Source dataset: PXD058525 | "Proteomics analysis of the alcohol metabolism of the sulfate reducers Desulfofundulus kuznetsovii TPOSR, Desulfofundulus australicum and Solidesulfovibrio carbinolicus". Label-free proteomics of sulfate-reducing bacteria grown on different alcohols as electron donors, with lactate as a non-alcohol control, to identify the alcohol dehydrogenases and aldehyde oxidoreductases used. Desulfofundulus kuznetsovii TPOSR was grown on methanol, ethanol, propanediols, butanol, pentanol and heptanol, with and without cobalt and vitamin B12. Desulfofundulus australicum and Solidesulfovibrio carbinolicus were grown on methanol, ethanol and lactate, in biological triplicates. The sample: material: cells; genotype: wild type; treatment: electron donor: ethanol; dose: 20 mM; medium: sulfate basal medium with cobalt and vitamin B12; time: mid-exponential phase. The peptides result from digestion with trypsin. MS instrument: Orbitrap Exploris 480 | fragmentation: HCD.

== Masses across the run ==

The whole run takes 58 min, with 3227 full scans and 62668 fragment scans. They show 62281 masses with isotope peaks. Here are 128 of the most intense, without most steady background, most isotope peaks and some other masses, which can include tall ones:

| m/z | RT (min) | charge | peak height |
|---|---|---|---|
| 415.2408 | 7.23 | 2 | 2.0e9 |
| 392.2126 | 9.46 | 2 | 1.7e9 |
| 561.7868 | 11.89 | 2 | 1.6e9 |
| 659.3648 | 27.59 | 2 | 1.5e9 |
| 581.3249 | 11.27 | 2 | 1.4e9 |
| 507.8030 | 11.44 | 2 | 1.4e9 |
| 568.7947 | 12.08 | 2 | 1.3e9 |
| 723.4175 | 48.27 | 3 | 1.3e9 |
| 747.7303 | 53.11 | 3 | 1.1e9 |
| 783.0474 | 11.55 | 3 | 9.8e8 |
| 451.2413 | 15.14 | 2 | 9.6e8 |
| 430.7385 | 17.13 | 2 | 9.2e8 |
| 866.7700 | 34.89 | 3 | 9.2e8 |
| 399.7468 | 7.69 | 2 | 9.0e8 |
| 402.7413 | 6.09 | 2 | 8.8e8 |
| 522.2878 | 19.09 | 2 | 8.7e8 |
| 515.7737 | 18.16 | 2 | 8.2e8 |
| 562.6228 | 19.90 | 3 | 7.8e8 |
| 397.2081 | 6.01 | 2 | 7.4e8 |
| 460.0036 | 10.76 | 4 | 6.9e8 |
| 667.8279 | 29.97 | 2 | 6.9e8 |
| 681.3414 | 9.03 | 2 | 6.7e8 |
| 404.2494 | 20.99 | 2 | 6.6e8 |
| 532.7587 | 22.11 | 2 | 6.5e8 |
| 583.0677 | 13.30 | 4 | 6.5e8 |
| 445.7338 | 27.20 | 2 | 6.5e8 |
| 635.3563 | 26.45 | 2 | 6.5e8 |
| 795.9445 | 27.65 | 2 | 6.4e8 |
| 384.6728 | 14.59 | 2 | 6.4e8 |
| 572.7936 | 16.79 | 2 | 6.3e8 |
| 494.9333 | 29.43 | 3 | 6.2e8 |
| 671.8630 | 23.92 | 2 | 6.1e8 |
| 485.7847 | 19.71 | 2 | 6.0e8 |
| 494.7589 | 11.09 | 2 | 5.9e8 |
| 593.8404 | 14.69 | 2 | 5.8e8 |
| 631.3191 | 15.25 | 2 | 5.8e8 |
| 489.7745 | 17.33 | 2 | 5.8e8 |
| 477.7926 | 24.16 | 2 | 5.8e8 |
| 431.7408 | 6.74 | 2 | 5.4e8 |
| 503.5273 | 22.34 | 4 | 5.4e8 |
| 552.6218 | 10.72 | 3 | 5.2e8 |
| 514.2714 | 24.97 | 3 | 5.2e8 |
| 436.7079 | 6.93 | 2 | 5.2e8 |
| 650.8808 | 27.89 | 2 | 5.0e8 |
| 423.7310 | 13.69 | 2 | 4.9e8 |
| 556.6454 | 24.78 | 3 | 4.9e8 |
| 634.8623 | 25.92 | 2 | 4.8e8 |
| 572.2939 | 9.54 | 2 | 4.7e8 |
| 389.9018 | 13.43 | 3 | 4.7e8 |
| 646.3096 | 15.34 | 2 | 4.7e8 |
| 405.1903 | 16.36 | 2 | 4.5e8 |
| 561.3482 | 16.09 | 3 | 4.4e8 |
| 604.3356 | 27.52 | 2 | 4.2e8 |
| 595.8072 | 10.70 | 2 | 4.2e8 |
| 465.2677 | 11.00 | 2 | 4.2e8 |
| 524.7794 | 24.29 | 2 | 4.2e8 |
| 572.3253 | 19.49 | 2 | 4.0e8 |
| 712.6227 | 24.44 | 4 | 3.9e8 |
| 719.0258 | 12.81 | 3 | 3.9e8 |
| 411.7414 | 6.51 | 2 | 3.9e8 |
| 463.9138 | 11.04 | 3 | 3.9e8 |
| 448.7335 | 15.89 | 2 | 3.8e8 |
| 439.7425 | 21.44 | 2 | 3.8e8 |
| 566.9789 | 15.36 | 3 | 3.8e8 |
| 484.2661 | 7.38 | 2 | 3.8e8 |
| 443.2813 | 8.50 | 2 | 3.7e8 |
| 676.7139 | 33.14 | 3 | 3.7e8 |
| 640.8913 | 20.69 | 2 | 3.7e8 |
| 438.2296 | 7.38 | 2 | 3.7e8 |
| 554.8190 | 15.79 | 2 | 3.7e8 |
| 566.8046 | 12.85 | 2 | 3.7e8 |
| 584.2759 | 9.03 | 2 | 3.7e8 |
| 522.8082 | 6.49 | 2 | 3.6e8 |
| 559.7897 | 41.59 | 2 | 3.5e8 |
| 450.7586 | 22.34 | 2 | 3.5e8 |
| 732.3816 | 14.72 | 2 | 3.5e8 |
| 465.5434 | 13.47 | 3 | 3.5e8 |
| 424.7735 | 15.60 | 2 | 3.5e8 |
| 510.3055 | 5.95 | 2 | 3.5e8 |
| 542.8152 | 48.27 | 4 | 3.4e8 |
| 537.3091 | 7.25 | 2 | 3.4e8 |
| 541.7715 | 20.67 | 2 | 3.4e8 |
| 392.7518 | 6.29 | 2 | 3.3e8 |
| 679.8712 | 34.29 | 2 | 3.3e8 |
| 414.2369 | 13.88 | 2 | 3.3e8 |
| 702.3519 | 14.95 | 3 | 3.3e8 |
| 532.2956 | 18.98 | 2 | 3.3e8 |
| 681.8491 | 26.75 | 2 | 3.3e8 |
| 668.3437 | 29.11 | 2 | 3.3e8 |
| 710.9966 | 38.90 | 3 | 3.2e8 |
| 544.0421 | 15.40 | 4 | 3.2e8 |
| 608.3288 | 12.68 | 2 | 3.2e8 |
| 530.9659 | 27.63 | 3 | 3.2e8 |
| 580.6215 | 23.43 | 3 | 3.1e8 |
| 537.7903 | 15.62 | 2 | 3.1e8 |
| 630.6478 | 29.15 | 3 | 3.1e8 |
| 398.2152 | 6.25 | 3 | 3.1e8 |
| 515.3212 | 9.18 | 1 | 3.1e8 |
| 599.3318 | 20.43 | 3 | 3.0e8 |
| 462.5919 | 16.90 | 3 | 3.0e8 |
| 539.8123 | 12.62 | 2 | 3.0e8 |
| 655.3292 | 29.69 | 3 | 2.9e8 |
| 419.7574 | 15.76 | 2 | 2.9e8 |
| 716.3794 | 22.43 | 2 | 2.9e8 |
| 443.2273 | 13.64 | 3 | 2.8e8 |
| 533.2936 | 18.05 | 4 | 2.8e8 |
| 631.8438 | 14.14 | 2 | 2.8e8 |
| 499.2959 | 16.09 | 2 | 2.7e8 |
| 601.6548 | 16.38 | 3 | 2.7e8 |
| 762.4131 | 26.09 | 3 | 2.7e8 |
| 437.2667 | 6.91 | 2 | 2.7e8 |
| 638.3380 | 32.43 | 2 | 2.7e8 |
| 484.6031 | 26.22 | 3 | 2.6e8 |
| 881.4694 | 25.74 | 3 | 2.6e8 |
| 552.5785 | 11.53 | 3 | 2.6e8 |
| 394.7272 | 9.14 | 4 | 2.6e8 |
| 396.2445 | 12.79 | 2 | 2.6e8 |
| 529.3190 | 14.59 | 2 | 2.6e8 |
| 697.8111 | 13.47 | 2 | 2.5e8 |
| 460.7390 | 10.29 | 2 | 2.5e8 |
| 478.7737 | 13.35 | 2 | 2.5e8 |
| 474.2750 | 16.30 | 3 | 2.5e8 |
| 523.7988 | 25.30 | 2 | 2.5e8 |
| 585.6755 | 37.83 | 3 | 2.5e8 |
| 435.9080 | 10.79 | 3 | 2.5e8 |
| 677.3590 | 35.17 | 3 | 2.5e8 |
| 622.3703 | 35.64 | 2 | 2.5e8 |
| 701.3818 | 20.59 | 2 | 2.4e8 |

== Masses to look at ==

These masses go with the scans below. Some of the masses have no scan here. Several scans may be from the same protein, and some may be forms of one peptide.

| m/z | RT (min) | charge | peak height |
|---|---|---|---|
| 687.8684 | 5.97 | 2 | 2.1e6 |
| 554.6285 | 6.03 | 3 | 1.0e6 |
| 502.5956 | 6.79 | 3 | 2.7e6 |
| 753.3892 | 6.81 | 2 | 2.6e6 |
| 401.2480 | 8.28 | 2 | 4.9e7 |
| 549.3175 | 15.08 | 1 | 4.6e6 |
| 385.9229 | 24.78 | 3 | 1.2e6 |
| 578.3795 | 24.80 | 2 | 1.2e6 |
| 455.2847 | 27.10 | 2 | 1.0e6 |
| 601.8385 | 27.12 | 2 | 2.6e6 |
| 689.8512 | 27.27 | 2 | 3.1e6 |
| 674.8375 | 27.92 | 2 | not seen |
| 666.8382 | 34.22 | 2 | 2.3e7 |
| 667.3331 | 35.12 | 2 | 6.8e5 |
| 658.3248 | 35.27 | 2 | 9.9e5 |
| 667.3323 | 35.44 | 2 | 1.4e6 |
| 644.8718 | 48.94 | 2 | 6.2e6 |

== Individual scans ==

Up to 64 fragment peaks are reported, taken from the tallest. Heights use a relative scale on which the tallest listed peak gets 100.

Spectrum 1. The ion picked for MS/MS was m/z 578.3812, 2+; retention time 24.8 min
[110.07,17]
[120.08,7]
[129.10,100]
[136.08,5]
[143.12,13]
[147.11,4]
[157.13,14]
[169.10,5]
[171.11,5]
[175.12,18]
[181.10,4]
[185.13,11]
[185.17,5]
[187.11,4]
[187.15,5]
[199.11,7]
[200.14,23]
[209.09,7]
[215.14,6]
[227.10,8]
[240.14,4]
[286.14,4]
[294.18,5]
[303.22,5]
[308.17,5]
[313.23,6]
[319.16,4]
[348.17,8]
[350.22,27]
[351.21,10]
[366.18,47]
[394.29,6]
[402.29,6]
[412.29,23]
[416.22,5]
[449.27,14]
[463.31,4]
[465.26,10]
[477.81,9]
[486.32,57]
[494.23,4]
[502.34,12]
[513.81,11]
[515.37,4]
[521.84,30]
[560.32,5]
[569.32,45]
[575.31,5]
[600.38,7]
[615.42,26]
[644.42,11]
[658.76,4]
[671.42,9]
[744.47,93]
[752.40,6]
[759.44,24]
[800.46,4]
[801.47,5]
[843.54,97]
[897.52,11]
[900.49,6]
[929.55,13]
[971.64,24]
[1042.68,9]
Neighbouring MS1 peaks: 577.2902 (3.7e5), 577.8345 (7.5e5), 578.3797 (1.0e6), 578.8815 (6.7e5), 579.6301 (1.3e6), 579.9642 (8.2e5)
Assignments: y1 +R 175.12, y4 +TIL 502.34, y5 +L 615.42, y6 +E 744.47, y7 +V 843.54, y8 +K 971.64, y8++ 486.32, y9 +A 1042.68, y9++ 521.84, b2 +IA 185.13, b3 +K 313.23, b4 +V 412.29, y8-NH3++ 477.81, b4-H2O 394.29, a2 157.13, int LT-CO 187.15, int AK 200.14, int LT 215.14
Peptide matches: {"IAKVELTILR": 0.99}
Source protein: Transcription antitermination protein NusB (nusB, A0A4P6HS89, Solidesulfovibrio carbinolicus)

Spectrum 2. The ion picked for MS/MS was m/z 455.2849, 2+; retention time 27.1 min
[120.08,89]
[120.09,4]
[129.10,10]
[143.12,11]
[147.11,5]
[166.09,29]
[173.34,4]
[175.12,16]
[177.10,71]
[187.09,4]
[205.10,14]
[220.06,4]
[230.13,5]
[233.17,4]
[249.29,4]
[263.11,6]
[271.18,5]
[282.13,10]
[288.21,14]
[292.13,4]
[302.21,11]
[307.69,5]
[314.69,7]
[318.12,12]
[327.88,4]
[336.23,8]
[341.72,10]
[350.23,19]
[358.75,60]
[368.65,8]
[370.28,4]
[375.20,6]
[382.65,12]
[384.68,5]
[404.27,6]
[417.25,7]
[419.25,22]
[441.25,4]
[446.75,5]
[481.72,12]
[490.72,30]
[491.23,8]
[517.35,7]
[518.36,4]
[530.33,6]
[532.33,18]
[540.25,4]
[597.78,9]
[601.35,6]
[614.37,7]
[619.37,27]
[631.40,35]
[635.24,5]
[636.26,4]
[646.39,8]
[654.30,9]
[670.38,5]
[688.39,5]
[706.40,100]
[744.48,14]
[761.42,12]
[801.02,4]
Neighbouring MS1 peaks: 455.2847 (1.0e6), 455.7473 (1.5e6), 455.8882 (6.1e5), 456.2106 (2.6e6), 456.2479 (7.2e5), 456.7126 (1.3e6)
Assignments: -
Peptide matches: not identified

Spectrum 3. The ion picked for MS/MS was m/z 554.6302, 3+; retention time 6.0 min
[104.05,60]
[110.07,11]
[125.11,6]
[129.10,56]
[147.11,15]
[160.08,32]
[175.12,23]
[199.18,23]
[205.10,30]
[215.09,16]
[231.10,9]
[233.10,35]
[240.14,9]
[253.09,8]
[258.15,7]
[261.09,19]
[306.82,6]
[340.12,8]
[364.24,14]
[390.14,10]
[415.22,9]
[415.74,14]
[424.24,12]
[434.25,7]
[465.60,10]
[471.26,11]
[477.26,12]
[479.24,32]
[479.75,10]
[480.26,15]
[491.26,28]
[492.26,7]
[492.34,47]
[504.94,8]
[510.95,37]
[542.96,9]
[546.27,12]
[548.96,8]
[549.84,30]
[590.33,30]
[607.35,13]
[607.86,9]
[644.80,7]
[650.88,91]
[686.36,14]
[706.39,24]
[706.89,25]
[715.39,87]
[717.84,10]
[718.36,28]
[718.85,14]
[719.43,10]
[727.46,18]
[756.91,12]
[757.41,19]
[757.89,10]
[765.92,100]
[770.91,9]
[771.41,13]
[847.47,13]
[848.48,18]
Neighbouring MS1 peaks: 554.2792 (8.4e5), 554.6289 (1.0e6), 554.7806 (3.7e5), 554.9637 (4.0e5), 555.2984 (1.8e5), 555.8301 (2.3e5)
Assignments: y1 +R 175.12, y6 727.46, y6++ 364.24, y8++ +KK 492.34, y9++ +D 549.84, y10++ +D 607.35, y11++ +S 650.88, y12++ +E 715.39, y12+++ 477.26, y13++ +T 765.92, y13+++ 510.95, b2 +MT 233.10, y12-H2O++ 706.39, y12-NH3++ 706.89, y13-H2O++ 756.91, y13-NH3++ 757.41, b2-H2O 215.09, a2 205.10, precursor-NH3+++ 548.96, int TE 231.10, Imm-M 104.05
Peptide matches: {"MTESDDKKPIVSRR": 0.99}
Source protein: Transcription antitermination protein NusB (nusB, A0A4P6HS89, Solidesulfovibrio carbinolicus)

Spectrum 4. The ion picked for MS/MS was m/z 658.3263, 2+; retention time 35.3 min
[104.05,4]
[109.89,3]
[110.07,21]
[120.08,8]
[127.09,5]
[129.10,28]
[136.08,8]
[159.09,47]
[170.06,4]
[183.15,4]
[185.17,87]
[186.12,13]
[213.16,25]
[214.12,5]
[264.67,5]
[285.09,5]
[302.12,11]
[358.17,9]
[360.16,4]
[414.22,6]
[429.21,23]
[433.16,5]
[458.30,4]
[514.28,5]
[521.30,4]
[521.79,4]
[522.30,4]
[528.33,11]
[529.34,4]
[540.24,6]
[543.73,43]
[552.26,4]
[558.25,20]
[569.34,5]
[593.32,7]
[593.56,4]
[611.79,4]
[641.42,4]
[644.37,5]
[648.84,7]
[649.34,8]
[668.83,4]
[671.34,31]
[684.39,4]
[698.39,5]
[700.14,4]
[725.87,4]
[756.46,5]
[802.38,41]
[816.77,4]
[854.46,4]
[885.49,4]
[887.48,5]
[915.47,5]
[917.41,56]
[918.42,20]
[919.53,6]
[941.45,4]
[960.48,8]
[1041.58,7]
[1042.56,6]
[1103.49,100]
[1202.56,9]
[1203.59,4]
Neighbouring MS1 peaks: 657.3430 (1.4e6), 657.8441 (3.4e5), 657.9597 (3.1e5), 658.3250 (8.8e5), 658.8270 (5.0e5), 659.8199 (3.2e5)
Assignments: y4 358.17, y5 +A 429.21, y6 +E 558.25, y7 +L 671.34, y8 +M 802.38, y9 +D 917.41, y10 +W 1103.49, y11 +V 1202.56, b2 +LV 213.16, b4 +WD 514.28, y1-H2O 129.10, y2-H2O 186.12, y6-H2O 540.24, y10-NH3++ 543.73, a2 185.17, int WD 302.12, int DML 360.16, int WDM 433.16, Imm-M 104.05, Imm-W 159.09
Peptide matches: {"LVWDMLEAGN[Ammonia-loss]GK": 0.70}
Source protein: Tryptophan--tRNA ligase (trpS, A0A4P6HIJ7, Solidesulfovibrio carbinolicus), if the peptide is right

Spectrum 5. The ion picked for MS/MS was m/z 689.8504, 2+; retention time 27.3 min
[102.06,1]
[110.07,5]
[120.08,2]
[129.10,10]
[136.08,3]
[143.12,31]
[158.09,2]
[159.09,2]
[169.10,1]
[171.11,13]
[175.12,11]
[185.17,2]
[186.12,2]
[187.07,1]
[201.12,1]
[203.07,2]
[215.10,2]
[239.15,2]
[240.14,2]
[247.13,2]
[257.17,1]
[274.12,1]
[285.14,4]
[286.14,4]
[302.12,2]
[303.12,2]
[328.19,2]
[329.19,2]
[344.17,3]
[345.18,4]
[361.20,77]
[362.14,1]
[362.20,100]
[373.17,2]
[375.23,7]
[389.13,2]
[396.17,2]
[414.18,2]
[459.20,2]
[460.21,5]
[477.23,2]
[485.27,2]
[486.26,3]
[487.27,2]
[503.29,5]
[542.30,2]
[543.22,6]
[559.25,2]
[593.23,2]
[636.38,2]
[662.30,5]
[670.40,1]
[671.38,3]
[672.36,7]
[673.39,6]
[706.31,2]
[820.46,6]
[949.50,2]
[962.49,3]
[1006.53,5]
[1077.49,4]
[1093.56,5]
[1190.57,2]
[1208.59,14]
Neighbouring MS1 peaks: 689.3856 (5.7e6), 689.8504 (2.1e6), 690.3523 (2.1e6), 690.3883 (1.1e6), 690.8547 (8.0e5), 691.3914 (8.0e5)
Assignments: y2 +DL 247.13, y3 +K 375.23, y4 +Q 503.29, y6 +GI 673.39, y7 +F 820.46, y8 +E 949.50, y9 +G 1006.53, y10 +S 1093.56, y11 +D 1208.59, b2 +AV 171.11, b3 +D 286.14, b4 +S 373.17, b7 +GEF 706.31, y4-H2O 485.27, y4-NH3 486.26, y11-H2O 1190.57, a2 143.12, a4 345.18, int DSGE 389.13, Imm-E 102.06, Imm-F 120.08
Peptide matches: {"AVDSGEFGIQKDL": 0.99}
Source protein: Transcription antitermination protein NusB (nusB, A0A4P6HS89, Solidesulfovibrio carbinolicus)

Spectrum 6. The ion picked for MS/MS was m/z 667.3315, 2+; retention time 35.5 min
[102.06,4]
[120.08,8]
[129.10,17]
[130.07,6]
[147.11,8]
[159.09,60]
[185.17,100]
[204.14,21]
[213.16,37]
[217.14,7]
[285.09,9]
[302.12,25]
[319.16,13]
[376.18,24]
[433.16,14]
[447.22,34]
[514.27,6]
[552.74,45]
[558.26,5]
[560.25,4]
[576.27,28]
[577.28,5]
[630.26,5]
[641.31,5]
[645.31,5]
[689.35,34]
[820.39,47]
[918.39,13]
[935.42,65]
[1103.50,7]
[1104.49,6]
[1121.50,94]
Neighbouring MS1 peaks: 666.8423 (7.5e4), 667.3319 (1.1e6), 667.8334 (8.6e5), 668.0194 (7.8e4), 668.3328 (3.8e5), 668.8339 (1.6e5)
Assignments: y1 +K 147.11, y2 +G 204.14, y3 +N[Deamidated] 319.16, y4 +G 376.18, y5 +A 447.22, y6 +E 576.27, y7 +L 689.35, y8 +M 820.39, y9 +D 935.42, y10 +W 1121.50, b2 +LV 213.16, b4 +WD 514.27, b5 +M 645.31, y1-H2O 129.10, y6-H2O 558.26, y9-NH3 918.39, y10-H2O 1103.50, y10-NH3 1104.49, y10-NH3++ 552.74, a2 185.17, int WD 302.12, int WDM 433.16, Imm-E 102.06, Imm-W 159.09
Peptide matches: {"LVWDMLEAGN[Deamidated]GK": 0.99}
Source protein: Tryptophan--tRNA ligase (trpS, A0A4P6HIJ7, Solidesulfovibrio carbinolicus)

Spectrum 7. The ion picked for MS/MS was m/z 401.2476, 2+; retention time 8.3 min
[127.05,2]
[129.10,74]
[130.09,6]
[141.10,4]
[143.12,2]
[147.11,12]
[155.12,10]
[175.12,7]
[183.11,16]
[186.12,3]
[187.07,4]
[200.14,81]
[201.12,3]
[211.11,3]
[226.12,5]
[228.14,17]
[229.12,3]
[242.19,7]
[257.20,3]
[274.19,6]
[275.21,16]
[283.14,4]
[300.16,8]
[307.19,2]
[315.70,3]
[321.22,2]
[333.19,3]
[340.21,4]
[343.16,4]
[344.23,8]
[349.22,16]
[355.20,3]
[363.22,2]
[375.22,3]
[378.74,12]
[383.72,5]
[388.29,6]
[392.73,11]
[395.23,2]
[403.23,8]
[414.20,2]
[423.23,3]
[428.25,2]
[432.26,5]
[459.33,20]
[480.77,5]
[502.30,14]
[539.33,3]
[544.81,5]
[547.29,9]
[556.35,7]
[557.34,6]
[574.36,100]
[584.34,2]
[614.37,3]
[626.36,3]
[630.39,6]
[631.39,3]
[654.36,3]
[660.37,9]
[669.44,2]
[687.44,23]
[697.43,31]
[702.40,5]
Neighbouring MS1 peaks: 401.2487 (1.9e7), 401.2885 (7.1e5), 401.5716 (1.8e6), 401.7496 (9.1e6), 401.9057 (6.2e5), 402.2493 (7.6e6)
Assignments: y1 +K 147.11, y2 +K 275.21, y3 +L 388.29, y4 +A 459.33, y5 +D 574.36, y6 +L 687.44, y6++ 344.23, b2 +NL 228.14, b3 +D 343.16, b4 +A 414.20, y1-H2O 129.10, y1-NH3 130.09, y2-H2O 257.20, y5-H2O 556.35, y6-H2O 669.44, b2-NH3 211.11, a2 200.14, int DA 187.07, int LD-CO 201.12, int LD 229.12, int LK 242.19, int LDA 300.16, int DALK 428.25
Peptide matches: {"NLDALKK": 0.99}
Source protein: Tryptophan--tRNA ligase (trpS, A0A4P6HIJ7, Solidesulfovibrio carbinolicus)

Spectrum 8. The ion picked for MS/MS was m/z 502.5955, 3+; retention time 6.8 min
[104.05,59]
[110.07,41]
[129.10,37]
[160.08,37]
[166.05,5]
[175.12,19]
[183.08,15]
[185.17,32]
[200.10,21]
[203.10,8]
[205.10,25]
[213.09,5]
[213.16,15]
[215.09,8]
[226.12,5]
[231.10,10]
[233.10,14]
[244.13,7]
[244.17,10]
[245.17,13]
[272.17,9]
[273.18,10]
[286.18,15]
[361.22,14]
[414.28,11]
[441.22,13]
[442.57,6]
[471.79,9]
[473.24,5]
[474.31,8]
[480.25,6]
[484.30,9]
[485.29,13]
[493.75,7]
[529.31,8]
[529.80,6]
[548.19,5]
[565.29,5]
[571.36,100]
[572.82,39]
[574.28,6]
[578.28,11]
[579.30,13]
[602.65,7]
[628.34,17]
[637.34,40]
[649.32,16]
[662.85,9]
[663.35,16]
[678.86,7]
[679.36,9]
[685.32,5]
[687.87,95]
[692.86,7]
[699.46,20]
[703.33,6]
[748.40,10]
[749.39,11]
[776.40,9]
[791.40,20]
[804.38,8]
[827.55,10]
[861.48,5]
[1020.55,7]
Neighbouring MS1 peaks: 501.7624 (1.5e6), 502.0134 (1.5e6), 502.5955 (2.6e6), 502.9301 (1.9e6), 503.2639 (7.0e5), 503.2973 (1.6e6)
Compared with scan 3, this peptide measures about 156.10 Da lighter. Shared peaks include scan 3's b2 and y1. Shifted by that mass, divided by the ion's charge: that scan's y6 to 571.36 (y5 here), y6++ to 286.18 (y5++ here), y8++ to 414.28 (y7++ here), y9++ to 471.79 (y8++ here), y10++ to 529.31 (y9++ here).
Assignments: y1 +R 175.12, y3 +VS 361.22, y4 +I 474.31, y5 +P 571.36, y5++ 286.18, y6 +K 699.46, y7 +K 827.55, y7++ 414.28, y8++ +D 471.79, y9++ +D 529.31, y10++ +S 572.82, y11++ +E 637.34, y12++ +T 687.87, b2 +MT 233.10, y11-H2O++ 628.34, y12-H2O++ 678.86, y12-NH3++ 679.36, b2-H2O 215.09, a2 205.10, int IV-CO 185.17, int TE-CO 203.10, int TE-H2O 213.09, int IV 213.16, int TE 231.10, int DK 244.13, Imm-M 104.05
Peptide matches: {"MTESDDKKPIVSR": 0.99}
Source protein: Transcription antitermination protein NusB (nusB, A0A4P6HS89, Solidesulfovibrio carbinolicus)

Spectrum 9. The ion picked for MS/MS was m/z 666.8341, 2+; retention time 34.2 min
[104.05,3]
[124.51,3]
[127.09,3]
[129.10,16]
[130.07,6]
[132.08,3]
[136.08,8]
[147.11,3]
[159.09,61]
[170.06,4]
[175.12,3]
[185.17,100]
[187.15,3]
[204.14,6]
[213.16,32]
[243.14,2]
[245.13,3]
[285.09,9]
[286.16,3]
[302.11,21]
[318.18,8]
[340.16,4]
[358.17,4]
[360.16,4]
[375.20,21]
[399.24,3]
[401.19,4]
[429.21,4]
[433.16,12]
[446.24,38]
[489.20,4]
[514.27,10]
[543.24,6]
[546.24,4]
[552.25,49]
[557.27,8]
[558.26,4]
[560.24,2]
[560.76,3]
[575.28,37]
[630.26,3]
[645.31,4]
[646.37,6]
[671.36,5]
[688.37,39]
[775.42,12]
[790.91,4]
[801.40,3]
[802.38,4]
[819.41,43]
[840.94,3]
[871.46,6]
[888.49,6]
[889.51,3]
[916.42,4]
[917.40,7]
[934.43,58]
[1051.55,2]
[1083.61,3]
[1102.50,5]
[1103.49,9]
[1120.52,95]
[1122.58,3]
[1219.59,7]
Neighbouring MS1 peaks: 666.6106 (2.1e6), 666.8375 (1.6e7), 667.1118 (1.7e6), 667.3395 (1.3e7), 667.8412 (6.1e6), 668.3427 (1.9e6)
Compared with scan 6, this peptide measures about 0.99 Da lighter. Shared peaks include that scan's b2, b4, b5, y1 and y2. Moved by the same mass: that scan's y5 to 446.24, y6 to 575.28, y7 to 688.37, y8 to 819.41, y9 to 934.43.
Assignments: y1 +K 147.11, y2 +G 204.14, y3 +N 318.18, y4 +G 375.20, y5 +A 446.24, y6 +E 575.28, y7 +L 688.37, y8 +M 819.41, y9 +D 934.43, y10 +W 1120.52, y10++ 560.76, y11 +V 1219.59, b2 +LV 213.16, b3 +W 399.24, b4 +D 514.27, b5 +M 645.31, y1-H2O 129.10, y4-NH3 358.17, y5-NH3 429.21, y6-H2O 557.27, y8-H2O 801.40, y8-NH3 802.38, y9-H2O 916.42, y9-NH3 917.40, y10-H2O 1102.50, y10-NH3 1103.49, y10-NH3++ 552.25, a2 185.17, int LE 243.14, int ML 245.13, int VW 286.16, int WD 302.11, int DML 360.16, int VWD 401.19, int WDM 433.16, int DMLE 489.20, int WDML 546.24, Imm-M 104.05, Imm-W 159.09
Peptide matches: {"LVWDMLEAGNGK": 0.90}
Source protein: Tryptophan--tRNA ligase (trpS, A0A4P6HIJ7, Solidesulfovibrio carbinolicus)

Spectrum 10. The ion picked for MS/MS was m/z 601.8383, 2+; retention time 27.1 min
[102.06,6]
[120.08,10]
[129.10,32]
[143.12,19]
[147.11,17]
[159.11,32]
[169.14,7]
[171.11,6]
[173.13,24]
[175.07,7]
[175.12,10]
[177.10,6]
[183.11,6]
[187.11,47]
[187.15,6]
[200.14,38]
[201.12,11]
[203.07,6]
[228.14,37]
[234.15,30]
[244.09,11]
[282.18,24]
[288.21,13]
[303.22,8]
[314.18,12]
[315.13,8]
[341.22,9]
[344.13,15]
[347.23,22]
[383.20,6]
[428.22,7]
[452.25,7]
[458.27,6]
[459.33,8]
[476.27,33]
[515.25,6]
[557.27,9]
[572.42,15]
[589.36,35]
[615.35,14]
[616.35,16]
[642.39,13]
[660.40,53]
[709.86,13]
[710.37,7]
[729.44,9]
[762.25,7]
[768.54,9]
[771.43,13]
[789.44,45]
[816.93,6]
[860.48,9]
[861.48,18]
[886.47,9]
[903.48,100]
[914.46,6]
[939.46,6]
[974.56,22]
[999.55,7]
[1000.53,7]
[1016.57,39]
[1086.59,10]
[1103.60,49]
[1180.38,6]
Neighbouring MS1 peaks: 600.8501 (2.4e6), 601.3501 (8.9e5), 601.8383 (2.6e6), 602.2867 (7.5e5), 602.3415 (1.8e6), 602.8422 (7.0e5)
Assignments: y1 +K 147.11, y2 +S 234.15, y3 +L 347.23, y4 +E 476.27, y5 +I 589.36, y6 +A 660.40, y7 +E 789.44, y8 +N 903.48, y8++ 452.25, y9 +L 1016.57, y10 +S 1103.60, b2 +VS 187.11, y1-H2O 129.10, y6-H2O 642.39, y7-H2O 771.43, y8-NH3 886.47, y9-NH3 999.55, b3-H2O 282.18, b7-NH3 710.37, a2 159.11, int SL-CO 173.13, int SL-H2O 183.11, int LN-CO 200.14, int SL 201.12, int LN 228.14, int NE 244.09, int EAI 314.18, int NEA 315.13, int LNEA 428.22, Imm-E 102.06
Peptide matches: {"VSLNEAIELSK": 0.99}
Source protein: Transcription antitermination protein NusB (nusB, A0A4P6HS89, Solidesulfovibrio carbinolicus)

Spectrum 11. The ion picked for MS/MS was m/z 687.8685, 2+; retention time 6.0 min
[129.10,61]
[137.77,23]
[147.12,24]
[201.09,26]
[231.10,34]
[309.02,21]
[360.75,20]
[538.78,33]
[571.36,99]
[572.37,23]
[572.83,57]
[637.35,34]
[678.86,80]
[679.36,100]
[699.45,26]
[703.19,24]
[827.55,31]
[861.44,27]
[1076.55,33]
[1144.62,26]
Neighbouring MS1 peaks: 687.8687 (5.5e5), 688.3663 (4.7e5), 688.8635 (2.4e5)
Compared with scan 8, this peptide measures about 131.04 Da lighter. Recurring here: that scan's y5, y6, y7, y10++ and y11++.
Assignments: y5 571.36, y6 +K 699.45, y7 +K 827.55, y10 +SDD 1144.62, y10++ 572.83, y11++ +E 637.35, b2 +TE 231.10, precursor-H2O++ 678.86, precursor-NH3++ 679.36
Peptide matches: {"TESDDKKPIVSR": 0.90}
Source protein: Transcription antitermination protein NusB (nusB, A0A4P6HS89, Solidesulfovibrio carbinolicus)

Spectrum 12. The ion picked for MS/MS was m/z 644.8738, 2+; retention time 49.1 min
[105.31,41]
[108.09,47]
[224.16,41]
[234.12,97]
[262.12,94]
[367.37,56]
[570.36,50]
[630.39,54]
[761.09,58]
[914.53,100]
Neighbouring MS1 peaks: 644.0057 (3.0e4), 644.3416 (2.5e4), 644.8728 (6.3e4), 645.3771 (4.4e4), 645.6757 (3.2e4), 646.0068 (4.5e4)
Assignments: y6 630.39, y9 +NGI 914.53, b2 +NF 262.12, a2 234.12
Peptide matches: {"NFINGILDALAK": 0.90}
Source protein: Transcription antitermination protein NusB (nusB, A0A4P6HS89, Solidesulfovibrio carbinolicus)

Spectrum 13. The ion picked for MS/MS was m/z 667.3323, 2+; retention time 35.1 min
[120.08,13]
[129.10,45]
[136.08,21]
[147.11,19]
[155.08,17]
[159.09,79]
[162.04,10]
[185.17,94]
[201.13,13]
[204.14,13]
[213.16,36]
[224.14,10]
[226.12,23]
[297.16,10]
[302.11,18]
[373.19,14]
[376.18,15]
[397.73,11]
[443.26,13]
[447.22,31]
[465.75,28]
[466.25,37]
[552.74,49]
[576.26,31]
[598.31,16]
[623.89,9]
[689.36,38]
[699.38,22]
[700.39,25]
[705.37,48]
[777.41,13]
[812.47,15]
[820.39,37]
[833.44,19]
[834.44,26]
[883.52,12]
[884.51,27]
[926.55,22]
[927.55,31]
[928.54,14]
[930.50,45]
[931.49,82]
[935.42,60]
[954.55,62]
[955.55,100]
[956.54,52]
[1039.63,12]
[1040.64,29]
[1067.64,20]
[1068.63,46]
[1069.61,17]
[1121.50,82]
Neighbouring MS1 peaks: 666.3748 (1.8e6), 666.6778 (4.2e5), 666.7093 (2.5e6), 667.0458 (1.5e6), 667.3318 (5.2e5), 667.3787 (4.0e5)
Same precursor as scan 6 and at about the same time. The peaks in common include scan 6's y2, y4, y5, y6, y7, y8, y9 and y10.
Assignments: y1 +K 147.11, y2 +G 204.14, y4 +GN[Deamidated] 376.18, y5 +A 447.22, y6 +E 576.26, y7 +L 689.36, y8 +M 820.39, y9 +D 935.42, y10 +W 1121.50, b2 +LV 213.16, y1-H2O 129.10, y10-NH3++ 552.74, a2 185.17, Imm-W 159.09
Peptide matches: {"LVWDMLEAGN[Deamidated]GK": 0.95}
Source protein: Tryptophan--tRNA ligase (trpS, A0A4P6HIJ7, Solidesulfovibrio carbinolicus)

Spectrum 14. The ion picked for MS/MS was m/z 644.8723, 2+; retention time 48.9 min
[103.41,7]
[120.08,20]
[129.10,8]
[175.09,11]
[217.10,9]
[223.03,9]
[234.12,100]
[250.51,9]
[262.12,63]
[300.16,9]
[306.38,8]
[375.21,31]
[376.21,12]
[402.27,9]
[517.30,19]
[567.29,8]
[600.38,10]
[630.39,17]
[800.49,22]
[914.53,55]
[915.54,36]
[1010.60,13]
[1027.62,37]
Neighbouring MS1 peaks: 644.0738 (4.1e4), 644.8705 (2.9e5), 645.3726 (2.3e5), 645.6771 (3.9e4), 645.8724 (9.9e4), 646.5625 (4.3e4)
The same precursor as scan 12 and at about the same time. Recurring here: that scan's b2, y6 and y9.
Assignments: y4 402.27, y5 +D 517.30, y6 +L 630.39, y8 +GI 800.49, y9 +N 914.53, y10 +I 1027.62, b2 +NF 262.12, b3 +I 375.21, y1-H2O 129.10, y10-NH3 1010.60, a2 234.12, int LDA 300.16, Imm-F 120.08
Peptide matches: {"NFINGILDALAK": 0.99}
Source protein: Transcription antitermination protein NusB (nusB, A0A4P6HS89, Solidesulfovibrio carbinolicus)

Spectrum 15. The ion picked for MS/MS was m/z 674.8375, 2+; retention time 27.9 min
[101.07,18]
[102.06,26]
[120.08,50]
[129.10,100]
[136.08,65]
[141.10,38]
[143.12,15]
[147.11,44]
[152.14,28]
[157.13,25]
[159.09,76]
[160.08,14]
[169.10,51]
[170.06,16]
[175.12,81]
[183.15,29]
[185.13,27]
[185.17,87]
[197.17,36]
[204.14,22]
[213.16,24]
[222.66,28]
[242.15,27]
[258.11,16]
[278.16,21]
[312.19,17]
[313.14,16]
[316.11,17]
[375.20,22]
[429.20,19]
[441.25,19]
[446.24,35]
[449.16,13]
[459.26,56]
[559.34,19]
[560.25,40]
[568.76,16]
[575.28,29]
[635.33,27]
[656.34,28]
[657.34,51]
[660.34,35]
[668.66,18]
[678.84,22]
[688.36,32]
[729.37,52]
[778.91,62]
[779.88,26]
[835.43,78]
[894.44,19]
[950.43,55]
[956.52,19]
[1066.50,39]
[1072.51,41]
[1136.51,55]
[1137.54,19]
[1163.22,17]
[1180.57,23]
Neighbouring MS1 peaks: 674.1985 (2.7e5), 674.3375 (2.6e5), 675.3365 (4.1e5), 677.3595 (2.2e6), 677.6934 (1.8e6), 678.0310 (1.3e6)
Relative to scan 9, this peptide measures about 16.01 Da heavier. Recurring here: that scan's b2, y1, y2, y4, y5, y6 and y7. Moved by the same mass, divided by the ion's charge: scan 9's y9 to 950.43, y10 to 1136.51, y10++ to 568.76.
Assignments: y1 +K 147.11, y2 +G 204.14, y4 +GN 375.20, y5 +A 446.24, y6 +E 575.28, y7 +L 688.36, y9 +DM[Oxidation] 950.43, y10 +W 1136.51, y10++ 568.76, b2 +LV 213.16, y1-H2O 129.10, y10-CH4SO 1072.51, y10-NH3++ 560.25, a2 185.17, int EAG 258.11, Imm-E 102.06, Imm-W 159.09
Peptide matches: {"LVWDM[Oxidation]LEAGNGK": 0.99}
Source protein: Tryptophan--tRNA ligase (trpS, A0A4P6HIJ7, Solidesulfovibrio carbinolicus)

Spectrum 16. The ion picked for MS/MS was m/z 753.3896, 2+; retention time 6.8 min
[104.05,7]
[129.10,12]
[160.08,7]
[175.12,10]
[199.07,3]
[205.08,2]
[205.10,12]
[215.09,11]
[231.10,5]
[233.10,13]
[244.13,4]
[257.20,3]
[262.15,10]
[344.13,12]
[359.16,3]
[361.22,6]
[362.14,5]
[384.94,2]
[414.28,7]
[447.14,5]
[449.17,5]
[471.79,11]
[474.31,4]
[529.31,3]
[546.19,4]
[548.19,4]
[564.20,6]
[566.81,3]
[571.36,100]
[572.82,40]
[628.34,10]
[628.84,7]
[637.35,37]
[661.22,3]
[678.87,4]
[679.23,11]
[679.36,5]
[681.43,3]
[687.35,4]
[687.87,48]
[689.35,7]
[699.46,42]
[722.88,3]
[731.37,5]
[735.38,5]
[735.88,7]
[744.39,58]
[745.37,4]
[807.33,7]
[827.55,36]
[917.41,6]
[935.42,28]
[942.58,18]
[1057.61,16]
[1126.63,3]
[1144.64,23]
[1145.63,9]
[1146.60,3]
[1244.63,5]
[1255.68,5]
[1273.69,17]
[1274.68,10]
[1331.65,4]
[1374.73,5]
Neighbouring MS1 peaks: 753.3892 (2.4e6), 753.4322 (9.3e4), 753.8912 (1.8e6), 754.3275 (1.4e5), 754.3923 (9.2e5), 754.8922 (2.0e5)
The same neutral mass as scan 8, in a different charge state and at about the same time. The peaks in common include scan 8's y6, y7, y7++, y8++, y9++, y10++, y11++ and y12++.
Assignments: y1 +R 175.12, y2 +S 262.15, y3 +V 361.22, y4 +I 474.31, y5 +P 571.36, y6 +K 699.46, y7 +K 827.55, y7++ 414.28, y8 +D 942.58, y8++ 471.79, y9 +D 1057.61, y9++ 529.31, y10 +S 1144.64, y10++ 572.82, y11 +E 1273.69, y11++ 637.35, y12 +T 1374.73, y12++ 687.87, b2 +MT 233.10, b3 +E 362.14, b4 +S 449.17, b5 +D 564.20, b6 +D 679.23, b7 +K 807.33, b8 +K 935.42, b11 +PIV 1244.63, b12 +S 1331.65, y10-H2O 1126.63, y11-H2O 1255.68, y11-H2O++ 628.34, y11-NH3++ 628.84, y12-H2O++ 678.87, y12-NH3++ 679.36, b2-H2O 215.09, b3-H2O 344.13, b5-H2O 546.19, b6-H2O 661.22, b8-H2O 917.41, a2 205.10, precursor-H2O++ 744.39, int TE 231.10, int DK 244.13, int KK 257.20, int DDK 359.16, int ESDD 447.14, Imm-M 104.05
Peptide matches: {"MTESDDKKPIVSR": 0.99}
Source protein: Transcription antitermination protein NusB (nusB, A0A4P6HS89, Solidesulfovibrio carbinolicus)

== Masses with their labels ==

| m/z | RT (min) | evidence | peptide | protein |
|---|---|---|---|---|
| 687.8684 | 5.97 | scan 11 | TESDDKKPIVSR | nusB |
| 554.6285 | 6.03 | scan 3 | MTESDDKKPIVSRR | nusB |
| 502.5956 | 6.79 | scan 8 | MTESDDKKPIVSR | nusB |
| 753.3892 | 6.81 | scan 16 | MTESDDKKPIVSR | nusB |
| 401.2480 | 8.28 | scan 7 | NLDALKK | trpS |
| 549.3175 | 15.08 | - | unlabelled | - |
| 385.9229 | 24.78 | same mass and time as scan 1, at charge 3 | IAKVELTILR | nusB |
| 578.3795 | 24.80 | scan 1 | IAKVELTILR | nusB |
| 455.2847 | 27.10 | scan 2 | unlabelled | - |
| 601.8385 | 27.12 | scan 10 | VSLNEAIELSK | nusB |
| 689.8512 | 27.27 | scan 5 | AVDSGEFGIQKDL | nusB |
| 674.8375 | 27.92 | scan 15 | LVWDM[Oxidation]LEAGNGK | trpS |
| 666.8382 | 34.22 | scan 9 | LVWDMLEAGNGK | trpS |
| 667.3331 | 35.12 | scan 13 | LVWDMLEAGN[Deamidated]GK | trpS |
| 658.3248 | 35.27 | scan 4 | LVWDMLEAGN[Ammonia-loss]GK (uncertain) | trpS, if the peptide is right |
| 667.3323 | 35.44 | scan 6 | LVWDMLEAGN[Deamidated]GK | trpS |
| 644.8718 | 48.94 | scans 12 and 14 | NFINGILDALAK | nusB |

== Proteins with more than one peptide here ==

- Scans 1, 3, 5, 8, 10, 11, 12, 14 and 16: 7 peptides of Transcription antitermination protein NusB (nusB, A0A4P6HS89, Solidesulfovibrio carbinolicus). These scans cover residues 1-14, 91-100, 116-126 and 135-159 of its 159 residues.
- Scans 6, 7, 9, 13 and 15: 2 peptides of Tryptophan--tRNA ligase (trpS, A0A4P6HIJ7, Solidesulfovibrio carbinolicus). These scans cover residues 304-315 and 323-329 of its 335 residues. Scan 4 may belong here too.